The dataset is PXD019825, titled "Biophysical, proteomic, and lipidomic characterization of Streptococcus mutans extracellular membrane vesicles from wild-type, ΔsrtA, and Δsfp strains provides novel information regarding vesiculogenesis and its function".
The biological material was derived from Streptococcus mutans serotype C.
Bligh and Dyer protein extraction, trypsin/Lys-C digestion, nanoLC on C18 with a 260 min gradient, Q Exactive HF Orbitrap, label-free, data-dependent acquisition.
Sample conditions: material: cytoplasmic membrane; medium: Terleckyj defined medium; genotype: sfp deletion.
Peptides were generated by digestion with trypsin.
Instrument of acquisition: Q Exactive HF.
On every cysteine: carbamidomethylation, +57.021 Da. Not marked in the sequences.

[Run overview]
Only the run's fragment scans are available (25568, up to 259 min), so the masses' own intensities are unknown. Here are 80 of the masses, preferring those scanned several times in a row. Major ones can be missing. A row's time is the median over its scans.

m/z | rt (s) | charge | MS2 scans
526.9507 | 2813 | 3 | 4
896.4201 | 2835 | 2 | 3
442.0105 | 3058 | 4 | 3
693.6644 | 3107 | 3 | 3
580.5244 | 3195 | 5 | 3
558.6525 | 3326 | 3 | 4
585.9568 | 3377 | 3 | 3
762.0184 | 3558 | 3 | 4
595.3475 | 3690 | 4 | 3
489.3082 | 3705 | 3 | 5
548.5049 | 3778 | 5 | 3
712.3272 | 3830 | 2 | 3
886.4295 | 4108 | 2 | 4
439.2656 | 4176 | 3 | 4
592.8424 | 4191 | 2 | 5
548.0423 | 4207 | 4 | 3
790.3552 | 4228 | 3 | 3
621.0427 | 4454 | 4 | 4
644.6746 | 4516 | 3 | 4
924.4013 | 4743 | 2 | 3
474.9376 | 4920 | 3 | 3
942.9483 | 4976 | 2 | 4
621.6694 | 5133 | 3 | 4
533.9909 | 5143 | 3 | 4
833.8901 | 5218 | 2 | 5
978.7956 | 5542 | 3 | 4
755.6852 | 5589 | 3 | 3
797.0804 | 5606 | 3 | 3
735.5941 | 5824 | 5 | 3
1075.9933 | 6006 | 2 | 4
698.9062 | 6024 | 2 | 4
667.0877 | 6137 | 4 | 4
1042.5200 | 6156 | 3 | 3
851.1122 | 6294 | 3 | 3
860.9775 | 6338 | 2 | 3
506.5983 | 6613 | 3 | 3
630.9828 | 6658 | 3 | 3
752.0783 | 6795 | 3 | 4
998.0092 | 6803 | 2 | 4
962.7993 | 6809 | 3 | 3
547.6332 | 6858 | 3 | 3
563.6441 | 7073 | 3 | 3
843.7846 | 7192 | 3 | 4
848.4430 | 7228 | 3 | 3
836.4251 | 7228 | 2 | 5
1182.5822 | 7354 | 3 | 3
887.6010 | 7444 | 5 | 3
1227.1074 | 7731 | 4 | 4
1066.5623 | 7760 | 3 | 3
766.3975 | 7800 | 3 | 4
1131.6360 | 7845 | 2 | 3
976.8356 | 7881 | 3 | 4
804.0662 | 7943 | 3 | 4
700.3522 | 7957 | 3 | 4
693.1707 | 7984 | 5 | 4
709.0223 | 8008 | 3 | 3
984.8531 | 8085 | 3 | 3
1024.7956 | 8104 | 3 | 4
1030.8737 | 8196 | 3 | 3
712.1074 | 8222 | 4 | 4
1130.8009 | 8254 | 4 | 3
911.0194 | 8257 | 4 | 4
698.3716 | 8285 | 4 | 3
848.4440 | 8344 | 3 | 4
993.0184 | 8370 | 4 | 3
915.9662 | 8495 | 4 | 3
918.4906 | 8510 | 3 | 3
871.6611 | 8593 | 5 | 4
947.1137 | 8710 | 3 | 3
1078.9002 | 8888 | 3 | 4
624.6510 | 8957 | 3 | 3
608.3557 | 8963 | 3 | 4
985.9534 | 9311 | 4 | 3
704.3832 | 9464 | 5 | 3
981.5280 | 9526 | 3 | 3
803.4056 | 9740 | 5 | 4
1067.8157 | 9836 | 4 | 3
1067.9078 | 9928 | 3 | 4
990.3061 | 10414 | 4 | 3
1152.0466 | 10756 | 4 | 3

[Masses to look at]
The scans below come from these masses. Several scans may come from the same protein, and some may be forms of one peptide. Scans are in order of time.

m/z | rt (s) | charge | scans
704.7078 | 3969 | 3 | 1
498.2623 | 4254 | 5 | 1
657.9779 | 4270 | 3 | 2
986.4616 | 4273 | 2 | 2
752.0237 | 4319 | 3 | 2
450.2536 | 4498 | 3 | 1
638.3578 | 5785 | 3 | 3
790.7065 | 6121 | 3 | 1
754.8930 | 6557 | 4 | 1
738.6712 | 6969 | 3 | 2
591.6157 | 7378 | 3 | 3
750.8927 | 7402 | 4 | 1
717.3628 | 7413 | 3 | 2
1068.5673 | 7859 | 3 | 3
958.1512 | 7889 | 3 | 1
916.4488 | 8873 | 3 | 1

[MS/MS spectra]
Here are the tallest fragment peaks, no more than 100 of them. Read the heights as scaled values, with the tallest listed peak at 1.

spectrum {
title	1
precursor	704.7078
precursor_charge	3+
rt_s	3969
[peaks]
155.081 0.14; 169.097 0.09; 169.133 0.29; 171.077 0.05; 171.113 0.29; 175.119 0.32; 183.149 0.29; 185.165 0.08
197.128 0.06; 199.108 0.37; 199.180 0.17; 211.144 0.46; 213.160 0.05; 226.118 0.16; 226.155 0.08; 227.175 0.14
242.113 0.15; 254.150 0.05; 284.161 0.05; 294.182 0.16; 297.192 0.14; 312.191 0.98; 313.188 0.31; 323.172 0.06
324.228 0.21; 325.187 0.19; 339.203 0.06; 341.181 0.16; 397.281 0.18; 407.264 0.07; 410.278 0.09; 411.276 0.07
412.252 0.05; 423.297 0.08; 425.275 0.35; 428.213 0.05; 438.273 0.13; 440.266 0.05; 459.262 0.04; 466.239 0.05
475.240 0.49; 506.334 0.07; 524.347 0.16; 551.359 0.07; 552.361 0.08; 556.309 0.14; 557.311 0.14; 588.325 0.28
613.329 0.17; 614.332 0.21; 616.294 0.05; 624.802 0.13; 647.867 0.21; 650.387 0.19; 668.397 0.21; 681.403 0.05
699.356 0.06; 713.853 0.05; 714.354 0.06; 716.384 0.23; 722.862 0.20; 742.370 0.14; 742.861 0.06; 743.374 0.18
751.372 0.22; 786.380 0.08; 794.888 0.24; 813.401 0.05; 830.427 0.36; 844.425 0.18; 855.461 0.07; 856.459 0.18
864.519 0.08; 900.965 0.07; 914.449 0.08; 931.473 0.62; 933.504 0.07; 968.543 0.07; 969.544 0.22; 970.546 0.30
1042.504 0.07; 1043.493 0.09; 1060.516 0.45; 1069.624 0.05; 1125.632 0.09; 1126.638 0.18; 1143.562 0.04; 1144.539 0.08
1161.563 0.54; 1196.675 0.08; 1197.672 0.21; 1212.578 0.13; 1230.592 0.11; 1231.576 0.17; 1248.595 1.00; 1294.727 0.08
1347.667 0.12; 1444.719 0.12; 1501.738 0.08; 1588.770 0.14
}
Peak labels:
175.119  y1 +R
475.240  y3 +YH
588.325  y4 +L
716.384  y5 +Q
830.427  y6 +N
931.473  y7 +T
466.239  y7(2+)
1060.516  y8 +E
1161.563  y9 +T
1248.595  y10 +S
624.802  y10(2+)
1347.667  y11 +V
1444.719  y12 +P
722.862  y12(2+)
1501.738  y13 +G
751.372  y13(2+)
1588.770  y14 +S
794.888  y14(2+)
844.425  y15(2+) +V
900.965  y16(2+) +I
199.108  b2 +TP
312.191  b3 +L
425.275  b4 +I
524.347  b5 +V
668.397  b7 +SG
864.519  b9 +PV
699.356  y5-NH3
813.401  y6-NH3
914.449  y7-NH3
1042.504  y8-H2O
1043.493  y8-NH3
1143.562  y9-H2O
1144.539  y9-NH3
1230.592  y10-H2O
1231.576  y10-NH3
616.294  y10-NH3(2+)
713.853  y12-H2O(2+)
714.354  y12-NH3(2+)
742.370  y13-H2O(2+)
742.861  y13-NH3(2+)
786.380  y14-NH3(2+)
294.182  b3-H2O
407.264  b4-H2O
506.334  b5-H2O
650.387  b7-H2O
171.113  a2
397.281  a4
155.081  int. GP
169.133  int. PV-CO
185.165  int. IV-CO
197.128  int. PV
199.180  int. LI-CO
213.160  int. IV
227.175  int. LI
242.113  int. SGP
254.150  int. GPV
284.161  int. PVS
324.228  int. PLI
341.181  int. VSGP
423.297  int. PLIV
Proposed peptides:
1) TPLIVSGPVSTETNQLYHR - 99%
Another precursor seems to contribute: IPAGVLLEGPPGTGK (2+), giving b2 211.144, b4 339.203, b5 438.273, y6 556.309, y7 613.329, y9 855.461, y10 968.543

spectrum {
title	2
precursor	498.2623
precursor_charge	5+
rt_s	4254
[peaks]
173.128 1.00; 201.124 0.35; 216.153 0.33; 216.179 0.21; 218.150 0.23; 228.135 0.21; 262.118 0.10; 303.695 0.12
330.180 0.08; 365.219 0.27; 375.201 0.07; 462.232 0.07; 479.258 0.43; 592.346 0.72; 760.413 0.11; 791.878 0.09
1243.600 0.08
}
Peak labels:
218.150  y2 +AK
365.219  y3 +F
479.258  y4 +N
592.346  y5 +L
201.124  b2 +TV
462.232  y4-NH3
173.128  a2
228.135  int. LN
262.118  int. NF
375.201  int. LNF
Proposed peptides:
1) TVDSHSQLDRKESLDAILNFAK - 60%

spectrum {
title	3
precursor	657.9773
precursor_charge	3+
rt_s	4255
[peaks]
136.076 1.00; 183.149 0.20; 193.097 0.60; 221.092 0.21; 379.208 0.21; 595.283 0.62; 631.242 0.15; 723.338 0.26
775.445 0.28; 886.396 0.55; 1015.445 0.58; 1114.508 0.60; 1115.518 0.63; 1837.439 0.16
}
Peak labels:
379.208  y3 +GFR
595.283  y5 +SE
723.338  y6 +Q
886.396  y7 +Y
1015.445  y8 +E
1114.508  y9 +V
221.092  b2 +GY
631.242  b6-NH3
193.097  a2
136.076  imm Y
1115.518  y9 M+1
Proposed peptides:
1) GYAQNNPIVEYQSEGFR - 90%

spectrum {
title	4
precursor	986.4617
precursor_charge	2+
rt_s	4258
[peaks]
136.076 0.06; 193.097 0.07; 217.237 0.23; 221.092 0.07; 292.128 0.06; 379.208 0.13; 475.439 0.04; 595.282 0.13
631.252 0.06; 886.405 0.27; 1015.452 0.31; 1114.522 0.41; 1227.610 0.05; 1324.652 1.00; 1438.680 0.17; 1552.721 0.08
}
The same neutral mass as scan 3, in a different charge state and at about the same time. Shared peaks include scan 3's b2, y3, y5, y7, y8 and y9.
Peak labels:
379.208  y3 +GFR
595.282  y5 +SE
886.405  y7 +YQ
1015.452  y8 +E
1114.522  y9 +V
1227.610  y10 +I
1324.652  y11 +P
1438.680  y12 +N
1552.721  y13 +N
221.092  b2 +GY
292.128  b3 +A
631.252  b6-NH3
193.097  a2
136.076  imm Y
Proposed peptides:
1) GYAQNNPIVEYQSEGFR - 99%

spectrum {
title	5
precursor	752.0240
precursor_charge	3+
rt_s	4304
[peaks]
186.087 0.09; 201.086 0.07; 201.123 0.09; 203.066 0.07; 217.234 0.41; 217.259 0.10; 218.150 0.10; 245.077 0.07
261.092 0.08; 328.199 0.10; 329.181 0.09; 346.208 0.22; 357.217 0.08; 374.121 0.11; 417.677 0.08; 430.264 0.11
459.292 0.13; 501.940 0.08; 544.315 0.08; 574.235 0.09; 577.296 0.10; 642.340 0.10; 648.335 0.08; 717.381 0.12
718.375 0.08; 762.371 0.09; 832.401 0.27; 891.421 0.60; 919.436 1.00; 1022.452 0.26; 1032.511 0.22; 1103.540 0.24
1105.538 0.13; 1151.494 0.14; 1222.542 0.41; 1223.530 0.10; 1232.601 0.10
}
Peak labels:
218.150  y2 +AK
346.208  y3 +Q
459.292  y4 +L
717.381  y6 +EE
832.401  y7 +D
919.436  y8 +S
1032.511  y9 +L
1103.540  y10 +A
1232.601  y11 +E
357.217  b3 +KVE
577.296  b5 +GY
648.335  b6 +A
762.371  b7 +N
891.421  b8 +E
1022.452  b9 +M
1151.494  b10 +E
1222.542  b11 +A
201.123  y2-NH3
328.199  y3-H2O
329.181  y3-NH3
186.087  int. AN
201.086  int. EA
203.066  int. SD
245.077  int. DE
261.092  int. EM
374.121  int. DEE
Proposed peptides:
1) KVEGYANEMEALSDEELQAK - 99%

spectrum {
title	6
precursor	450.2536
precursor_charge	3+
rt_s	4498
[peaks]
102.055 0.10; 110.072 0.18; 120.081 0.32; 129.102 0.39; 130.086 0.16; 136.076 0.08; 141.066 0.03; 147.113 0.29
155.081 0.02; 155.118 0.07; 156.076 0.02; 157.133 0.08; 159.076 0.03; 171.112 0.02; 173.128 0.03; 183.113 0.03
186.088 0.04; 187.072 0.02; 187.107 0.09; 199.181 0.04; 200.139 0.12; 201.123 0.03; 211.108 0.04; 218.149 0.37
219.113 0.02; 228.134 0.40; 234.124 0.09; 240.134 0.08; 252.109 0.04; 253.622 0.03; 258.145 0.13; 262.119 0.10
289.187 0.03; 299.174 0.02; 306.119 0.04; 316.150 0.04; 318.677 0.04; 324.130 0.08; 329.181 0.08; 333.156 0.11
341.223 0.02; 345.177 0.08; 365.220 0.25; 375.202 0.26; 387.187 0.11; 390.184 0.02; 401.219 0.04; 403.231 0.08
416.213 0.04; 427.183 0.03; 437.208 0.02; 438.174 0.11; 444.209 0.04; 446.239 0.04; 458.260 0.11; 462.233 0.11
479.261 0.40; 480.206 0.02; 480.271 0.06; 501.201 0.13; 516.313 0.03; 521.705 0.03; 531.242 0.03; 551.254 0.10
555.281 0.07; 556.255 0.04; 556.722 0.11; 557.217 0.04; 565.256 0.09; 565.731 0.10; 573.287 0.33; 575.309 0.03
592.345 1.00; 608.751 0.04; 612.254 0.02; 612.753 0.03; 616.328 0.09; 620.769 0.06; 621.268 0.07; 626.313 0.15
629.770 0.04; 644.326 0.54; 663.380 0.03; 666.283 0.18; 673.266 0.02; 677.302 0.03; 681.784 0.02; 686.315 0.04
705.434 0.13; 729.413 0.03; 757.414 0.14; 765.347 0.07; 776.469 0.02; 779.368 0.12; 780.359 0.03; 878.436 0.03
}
Peak labels:
147.113  y1 +K
218.149  y2 +A
365.220  y3 +F
183.113  y3(2+)
479.261  y4 +N
240.134  y4(2+)
592.345  y5 +L
705.434  y6 +I
776.469  y7 +A
258.145  b2 +KE
345.177  b3 +S
458.260  b4 +L
573.287  b5 +D
644.326  b6 +A
757.414  b7 +I
129.102  y1-H2O
130.086  y1-NH3
200.139  y2-H2O
201.123  y2-NH3
462.233  y4-NH3
555.281  b5-H2O
556.255  b5-NH3
626.313  b6-H2O
616.328  a6
729.413  a7
159.076  int. DA-CO
187.072  int. DA
219.113  int. FA
228.134  int. LN
234.124  int. NF-CO
262.119  int. NF
316.150  int. SLD
333.156  int. NFA
375.202  int. LNF
387.187  int. SLDA
446.239  int. LNFA
102.055  imm E
120.081  imm F
Proposed peptides:
1) KESLDAILNFAK - 99%

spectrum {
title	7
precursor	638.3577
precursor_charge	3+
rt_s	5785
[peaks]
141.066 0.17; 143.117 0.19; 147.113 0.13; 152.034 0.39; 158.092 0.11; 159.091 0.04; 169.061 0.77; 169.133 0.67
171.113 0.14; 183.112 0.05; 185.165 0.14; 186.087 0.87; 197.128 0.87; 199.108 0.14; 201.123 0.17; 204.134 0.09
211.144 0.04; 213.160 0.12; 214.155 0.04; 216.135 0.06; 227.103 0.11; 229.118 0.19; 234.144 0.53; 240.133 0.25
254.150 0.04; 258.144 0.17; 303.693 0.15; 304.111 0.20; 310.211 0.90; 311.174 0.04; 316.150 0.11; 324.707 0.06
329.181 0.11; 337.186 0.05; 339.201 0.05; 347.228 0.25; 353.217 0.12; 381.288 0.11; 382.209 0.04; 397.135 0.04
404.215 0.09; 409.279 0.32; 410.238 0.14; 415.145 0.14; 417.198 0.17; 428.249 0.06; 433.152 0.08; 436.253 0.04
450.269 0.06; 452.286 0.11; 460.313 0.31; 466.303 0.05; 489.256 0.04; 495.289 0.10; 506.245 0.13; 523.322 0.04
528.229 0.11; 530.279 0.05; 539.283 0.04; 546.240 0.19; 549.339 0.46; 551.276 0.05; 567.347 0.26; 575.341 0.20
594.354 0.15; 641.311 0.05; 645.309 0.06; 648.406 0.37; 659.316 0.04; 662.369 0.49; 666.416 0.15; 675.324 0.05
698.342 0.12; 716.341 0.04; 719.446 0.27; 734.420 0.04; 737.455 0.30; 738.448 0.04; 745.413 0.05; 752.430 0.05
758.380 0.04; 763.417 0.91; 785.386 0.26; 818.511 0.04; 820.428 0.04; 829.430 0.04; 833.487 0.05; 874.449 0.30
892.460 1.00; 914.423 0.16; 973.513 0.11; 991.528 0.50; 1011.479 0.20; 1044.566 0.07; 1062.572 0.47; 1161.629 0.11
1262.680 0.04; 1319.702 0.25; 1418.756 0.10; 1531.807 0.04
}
Peak labels:
147.113  y1 +K
234.144  y2 +S
347.228  y3 +I
460.313  y4 +L
575.341  y5 +D
662.369  y6 +S
763.417  y7 +T
892.460  y8 +E
991.528  y9 +V
1062.572  y10 +A
1161.629  y11 +V
1262.680  y12 +T
1319.702  y13 +G
1418.756  y14 +V
186.087  b2 +GQ
382.209  b4 +PV
495.289  b5 +L
594.354  b6 +V
752.430  b8 +GT
216.135  y2-H2O
745.413  y7-H2O
874.449  y8-H2O
973.513  y9-H2O
1044.566  y10-H2O
169.061  b2-NH3
734.420  b8-H2O
833.487  b9-H2O
158.092  a2
143.117  int. VA-CO
169.133  int. PV-CO
171.113  int. VA
183.112  int. TV-H2O
185.165  int. VL-CO
197.128  int. PV
201.123  int. TV
213.160  int. VL
229.118  int. VE
240.133  int. VGT-H2O
258.144  int. VGT
304.111  int. TSD
310.211  int. PVL
316.150  int. SDL
329.181  int. GTVA
409.279  int. PVLV
417.198  int. VETS
433.152  int. ETSD
466.303  int. PVLVG
567.347  int. PVLVGT
Proposed peptides:
1) GQPVLVGTVAVETSDLISK - 99%

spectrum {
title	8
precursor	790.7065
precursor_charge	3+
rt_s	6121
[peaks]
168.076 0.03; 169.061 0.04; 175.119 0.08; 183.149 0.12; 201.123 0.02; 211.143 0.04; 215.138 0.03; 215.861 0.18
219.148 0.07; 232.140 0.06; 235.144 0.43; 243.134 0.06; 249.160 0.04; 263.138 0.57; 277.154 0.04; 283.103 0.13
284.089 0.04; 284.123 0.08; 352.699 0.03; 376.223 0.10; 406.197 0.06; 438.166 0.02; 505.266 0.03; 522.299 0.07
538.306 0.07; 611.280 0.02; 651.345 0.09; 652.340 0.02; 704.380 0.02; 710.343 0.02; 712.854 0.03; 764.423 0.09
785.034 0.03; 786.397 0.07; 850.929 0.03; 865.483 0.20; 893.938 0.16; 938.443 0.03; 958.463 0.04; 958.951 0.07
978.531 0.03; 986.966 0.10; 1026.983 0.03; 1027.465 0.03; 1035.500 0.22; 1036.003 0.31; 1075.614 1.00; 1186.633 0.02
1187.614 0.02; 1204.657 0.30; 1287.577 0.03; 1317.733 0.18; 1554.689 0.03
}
Peak labels:
175.119  y1 +R
704.380  y5
352.699  y5(2+)
712.854  y11(2+)
786.397  y12(2+) +F
893.938  y14(2+) +SQ
958.463  y15(2+) +E
986.966  y16(2+) +G
1035.500  y17(2+) +P
1026.983  y17-NH3(2+)
168.076  b2-H2O
169.061  b2-NH3
283.103  b3-H2O
284.089  b3-NH3
438.166  b5-NH3
785.034  parent-NH3(3+)
1036.003  y17(2+) M+1
Proposed peptides:
1) QGDPGESQFYLSLEDELMRR - 90%
Another precursor seems to contribute: VYIEPITIEFVTR (2+), giving b2 263.138, b3 376.223, b4 505.266, y4 522.299, y5 651.345, y6 764.423, y9 1075.614, y10 1204.657, y11 1317.733

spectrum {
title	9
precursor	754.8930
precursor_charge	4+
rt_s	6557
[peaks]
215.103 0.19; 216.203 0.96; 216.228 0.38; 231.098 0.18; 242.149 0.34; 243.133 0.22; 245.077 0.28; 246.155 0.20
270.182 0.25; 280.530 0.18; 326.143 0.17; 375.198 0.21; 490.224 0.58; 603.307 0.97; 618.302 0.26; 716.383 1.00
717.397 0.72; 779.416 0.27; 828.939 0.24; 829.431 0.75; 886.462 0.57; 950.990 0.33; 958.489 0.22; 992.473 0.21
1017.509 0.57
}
Peak labels:
246.155  y2 +AR
375.198  y3 +E
490.224  y4 +D
603.307  y5 +I
716.383  y6 +L
1017.509  y9 +DSV
618.302  b5
779.416  b13(2+)
828.939  b14(2+) +V
886.462  b15(2+) +D
950.990  b16(2+) +E
215.103  int. VD
245.077  int. DE
Proposed peptides:
1) KENM(ox)VQRPLNFALVDEVDSVLIDEAR - 90%

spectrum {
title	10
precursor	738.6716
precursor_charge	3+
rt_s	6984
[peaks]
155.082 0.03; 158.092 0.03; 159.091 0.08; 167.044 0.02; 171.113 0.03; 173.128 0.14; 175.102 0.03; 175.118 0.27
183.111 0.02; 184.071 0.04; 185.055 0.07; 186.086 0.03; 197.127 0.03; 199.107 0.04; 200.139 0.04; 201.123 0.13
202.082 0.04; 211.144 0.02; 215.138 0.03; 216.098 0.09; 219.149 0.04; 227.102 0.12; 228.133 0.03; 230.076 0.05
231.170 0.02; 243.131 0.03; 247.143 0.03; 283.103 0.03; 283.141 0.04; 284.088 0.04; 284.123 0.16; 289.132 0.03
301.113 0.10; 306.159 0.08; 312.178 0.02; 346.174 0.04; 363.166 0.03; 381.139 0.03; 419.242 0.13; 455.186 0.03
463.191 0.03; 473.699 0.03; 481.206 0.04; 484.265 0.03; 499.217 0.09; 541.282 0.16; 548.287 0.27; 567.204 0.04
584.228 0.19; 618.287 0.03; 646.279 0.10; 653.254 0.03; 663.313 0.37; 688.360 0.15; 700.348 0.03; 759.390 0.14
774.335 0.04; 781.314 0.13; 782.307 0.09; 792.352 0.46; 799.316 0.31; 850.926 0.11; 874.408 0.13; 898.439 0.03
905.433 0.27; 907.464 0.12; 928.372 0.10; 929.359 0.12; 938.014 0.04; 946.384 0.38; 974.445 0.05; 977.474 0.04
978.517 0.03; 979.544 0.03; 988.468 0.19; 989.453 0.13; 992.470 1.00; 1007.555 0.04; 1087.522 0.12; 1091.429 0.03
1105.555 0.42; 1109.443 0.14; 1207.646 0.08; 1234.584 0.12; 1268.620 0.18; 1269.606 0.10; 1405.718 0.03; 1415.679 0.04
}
Peak labels:
175.118  y1 +R
306.159  y2 +M
419.242  y3 +L
548.287  y4 +E
663.313  y5 +D
792.352  y6 +E
905.433  y7 +L
992.470  y8 +S
1105.555  y9 +L
1268.620  y10 +Y
1415.679  y11 +F
186.086  b2 +QG
301.113  b3 +D
455.186  b5 +PG
584.228  b6 +E
799.316  b8 +SQ
946.384  b9 +F
1109.443  b10 +Y
289.132  y2-NH3
646.279  y5-NH3
774.335  y6-H2O
974.445  y8-H2O
283.103  b3-H2O
284.088  b3-NH3
381.139  b4-NH3
567.204  b6-NH3
653.254  b7-H2O
781.314  b8-H2O
928.372  b9-H2O
929.359  b9-NH3
1091.429  b10-H2O
158.092  a2
155.082  int. PG
173.128  int. LS-CO
183.111  int. LS-H2O
201.123  int. LS
215.138  int. LE-CO
216.098  int. SQ
243.131  int. LE
284.123  int. PGE
363.166  int. SQF
Proposed peptides:
1) QGDPGESQFYLSLEDELMR - 99%
Another precursor seems to contribute: NDPELGKYWASLGDGIFVNDAFGTAHR (4+), giving b2 230.076, y2 312.178, y5 541.282, y7 759.390, y8 874.408, y10 1087.522, y11 1234.584

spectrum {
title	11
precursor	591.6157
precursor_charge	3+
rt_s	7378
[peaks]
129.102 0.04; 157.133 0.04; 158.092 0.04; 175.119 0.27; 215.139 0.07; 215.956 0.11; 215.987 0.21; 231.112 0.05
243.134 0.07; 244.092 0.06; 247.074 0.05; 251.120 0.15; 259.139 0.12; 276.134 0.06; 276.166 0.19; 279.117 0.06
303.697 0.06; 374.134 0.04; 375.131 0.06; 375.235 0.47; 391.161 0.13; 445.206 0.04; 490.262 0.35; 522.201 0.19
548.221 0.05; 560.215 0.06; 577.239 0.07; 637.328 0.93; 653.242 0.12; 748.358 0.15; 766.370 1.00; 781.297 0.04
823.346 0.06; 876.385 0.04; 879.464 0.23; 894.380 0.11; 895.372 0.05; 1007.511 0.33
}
Peak labels:
175.119  y1 +R
276.166  y2 +T
375.235  y3 +V
490.262  y4 +D
637.328  y5 +F
766.370  y6 +E
879.464  y7 +I
1007.511  y9 +GA
279.117  b2 +MF
522.201  b4 +QD
653.242  b5 +M
823.346  b7 +IG
894.380  b8 +A
158.092  y1-NH3
259.139  y2-NH3
748.358  y6-H2O
251.120  a2
215.139  int. IE-CO
243.134  int. IE
244.092  int. QD
247.074  int. DM
276.134  int. FQ
375.131  int. QDM
391.161  int. FQD
Proposed peptides:
1) MFQDMIGAIEFDVTR - 99%

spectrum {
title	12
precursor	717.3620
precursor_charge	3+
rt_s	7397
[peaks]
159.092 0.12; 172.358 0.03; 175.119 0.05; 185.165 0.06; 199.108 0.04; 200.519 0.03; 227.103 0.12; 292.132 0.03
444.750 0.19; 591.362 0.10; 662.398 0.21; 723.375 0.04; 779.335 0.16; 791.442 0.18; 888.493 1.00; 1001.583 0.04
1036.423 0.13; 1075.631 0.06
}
Peak labels:
175.119  y1 +R
591.362  y5
662.398  y6 +A
791.442  y7 +E
888.493  y8 +P
444.750  y8(2+)
1001.583  y9 +L
292.132  b2 +YQ
1036.423  b9
199.108  int. PE-CO
227.103  int. PE
Proposed peptides:
1) YQNGETLDDLLPEAFAVVR - 90%

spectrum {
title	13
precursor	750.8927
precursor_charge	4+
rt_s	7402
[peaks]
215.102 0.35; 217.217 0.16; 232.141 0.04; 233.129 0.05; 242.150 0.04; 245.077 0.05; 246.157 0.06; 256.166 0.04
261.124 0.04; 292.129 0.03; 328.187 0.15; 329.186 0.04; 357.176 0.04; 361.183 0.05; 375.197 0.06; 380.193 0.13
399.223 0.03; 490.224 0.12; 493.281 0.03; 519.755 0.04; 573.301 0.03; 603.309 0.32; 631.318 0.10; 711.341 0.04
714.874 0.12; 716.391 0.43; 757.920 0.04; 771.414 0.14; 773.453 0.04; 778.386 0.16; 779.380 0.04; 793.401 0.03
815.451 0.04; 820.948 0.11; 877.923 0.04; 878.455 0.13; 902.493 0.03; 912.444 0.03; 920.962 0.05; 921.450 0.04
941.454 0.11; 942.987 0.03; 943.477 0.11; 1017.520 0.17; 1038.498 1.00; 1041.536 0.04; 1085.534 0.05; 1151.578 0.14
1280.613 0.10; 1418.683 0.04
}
Relative to scan 9, the neutral mass is about 16.00 Da lighter. The peaks in common include scan 9's y2, y3, y4, y5, y6 and y9. Shifted by that mass, divided by the ion's charge: scan 9's b13(2+) to 771.414, b14(2+) to 820.948, b15(2+) to 878.455, b16(2+) to 942.987.
Peak labels:
246.157  y2 +AR
375.197  y3 +E
490.224  y4 +D
603.309  y5 +I
716.391  y6 +L
815.451  y7 +V
902.493  y8 +S
1017.520  y9 +D
714.874  b12(2+)
771.414  b13(2+) +L
820.948  b14(2+) +V
878.455  b15(2+) +D
942.987  b16(2+) +E
778.386  y14-NH3(2+)
Proposed peptides:
1) KENMVQRPLNFALVDEVDSVLIDEAR - 99%
Another precursor seems to contribute: DVIAAAGYGQAFTHGIGHGIGLDIHEIPYFGNVEGR (5+), giving b2 215.102, y2 232.141, b3 328.187, y3 361.183, b4 399.223, y6 631.318, y9 1038.498, y10 1151.578

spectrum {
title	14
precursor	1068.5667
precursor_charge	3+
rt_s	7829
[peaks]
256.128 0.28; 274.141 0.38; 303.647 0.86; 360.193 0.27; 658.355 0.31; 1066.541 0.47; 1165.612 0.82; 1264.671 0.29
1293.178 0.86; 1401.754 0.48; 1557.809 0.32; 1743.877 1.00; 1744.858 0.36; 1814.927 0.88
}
Peak labels:
1066.541  y9
1165.612  y10 +V
1264.671  y11 +V
1401.754  y12 +H
1557.809  y14 +GV
1743.877  y16 +GE
1814.927  y17 +A
1293.178  y24(2+)
Proposed peptides:
1) TLTATMPVYLNALAGEGVHVVTVNEYLATR - 90%

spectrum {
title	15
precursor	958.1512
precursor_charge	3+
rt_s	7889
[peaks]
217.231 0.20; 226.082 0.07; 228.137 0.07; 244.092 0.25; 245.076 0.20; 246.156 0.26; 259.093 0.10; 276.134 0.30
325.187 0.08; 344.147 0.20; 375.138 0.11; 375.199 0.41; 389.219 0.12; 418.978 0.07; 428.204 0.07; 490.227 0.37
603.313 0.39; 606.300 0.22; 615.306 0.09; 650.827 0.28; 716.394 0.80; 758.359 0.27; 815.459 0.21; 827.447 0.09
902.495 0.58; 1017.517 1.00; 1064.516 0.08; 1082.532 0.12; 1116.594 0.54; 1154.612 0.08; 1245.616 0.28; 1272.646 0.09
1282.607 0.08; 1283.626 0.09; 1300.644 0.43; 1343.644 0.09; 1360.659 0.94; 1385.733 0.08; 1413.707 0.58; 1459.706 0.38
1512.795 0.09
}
Relative to scan 13, the neutral mass is about 128.11 Da lighter. Recurring here: scan 13's y2, y3, y4, y5, y6, y7, y8 and y9. Shifted by that mass, divided by the ion's charge: that scan's b12(2+) to 650.827 (b11(2+) here).
Peak labels:
246.156  y2 +AR
375.199  y3 +E
490.227  y4 +D
603.313  y5 +I
716.394  y6 +L
815.459  y7 +V
902.495  y8 +S
1017.517  y9 +D
1116.594  y10 +V
1245.616  y11 +E
1360.659  y12 +D
1459.706  y13 +V
244.092  b2 +EN
375.138  b3 +M
758.359  b6 +VQR
428.204  b7(2+) +P
1082.532  b9 +LN
615.306  b10(2+) +F
1300.644  b11 +A
650.827  b11(2+)
1413.707  b12 +L
1512.795  b13 +V
1343.644  y12-NH3
226.082  b2-H2O
1064.516  b9-H2O
606.300  b10-H2O(2+)
1283.626  b11-NH3
1272.646  a11
1385.733  a12
245.076  int. DE
325.187  int. PLN
344.147  int. VDE
Proposed peptides:
1) ENMVQRPLNFALVDEVDSVLIDEAR - 99%

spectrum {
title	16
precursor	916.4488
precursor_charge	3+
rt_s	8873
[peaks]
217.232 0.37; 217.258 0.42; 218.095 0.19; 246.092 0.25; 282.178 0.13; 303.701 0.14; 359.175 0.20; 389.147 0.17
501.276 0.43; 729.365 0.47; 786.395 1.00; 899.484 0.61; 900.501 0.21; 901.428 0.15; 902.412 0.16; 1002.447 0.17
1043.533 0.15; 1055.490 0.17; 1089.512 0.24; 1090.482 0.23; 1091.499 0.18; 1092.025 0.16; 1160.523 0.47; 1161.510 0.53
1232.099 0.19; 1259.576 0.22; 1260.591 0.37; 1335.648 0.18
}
Peak labels: -
Proposed peptides: no reliable match

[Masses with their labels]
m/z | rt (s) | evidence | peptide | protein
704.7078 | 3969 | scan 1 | TPLIVSGPVSTETNQLYHR | secA
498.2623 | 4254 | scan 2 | TVDSHSQLDRKESLDAILNFAK (uncertain) | secA, if the peptide is right
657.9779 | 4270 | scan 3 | GYAQNNPIVEYQSEGFR | secA
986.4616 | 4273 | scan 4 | GYAQNNPIVEYQSEGFR | secA
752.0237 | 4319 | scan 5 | KVEGYANEMEALSDEELQAK | secA
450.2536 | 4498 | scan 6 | KESLDAILNFAK | secA
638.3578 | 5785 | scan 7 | GQPVLVGTVAVETSDLISK | secA
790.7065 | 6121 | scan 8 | QGDPGESQFYLSLEDELMRR | secA
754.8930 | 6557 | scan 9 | KENM(ox)VQRPLNFALVDEVDSVLIDEAR | secA
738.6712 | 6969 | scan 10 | QGDPGESQFYLSLEDELMR | secA
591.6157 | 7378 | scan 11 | MFQDMIGAIEFDVTR | secA
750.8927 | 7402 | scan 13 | KENMVQRPLNFALVDEVDSVLIDEAR | secA
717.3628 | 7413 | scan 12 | YQNGETLDDLLPEAFAVVR | secA
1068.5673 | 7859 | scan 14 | TLTATMPVYLNALAGEGVHVVTVNEYLATR | secA
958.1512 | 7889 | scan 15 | ENMVQRPLNFALVDEVDSVLIDEAR | secA
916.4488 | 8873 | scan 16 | unlabelled | -

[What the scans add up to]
- Scans 1, 3, 4, 5, 6, 7, 8, 9, 10, 11, 12, 13, 14 and 15: 12 peptides of Protein translocase subunit SecA (secA, Q8DSF0). These scans cover residues 25-44, 52-70, 107-136, 193-237, 430-448, 530-549, 651-662 and 743-774 of its 839 residues. Scan 2 may belong here too.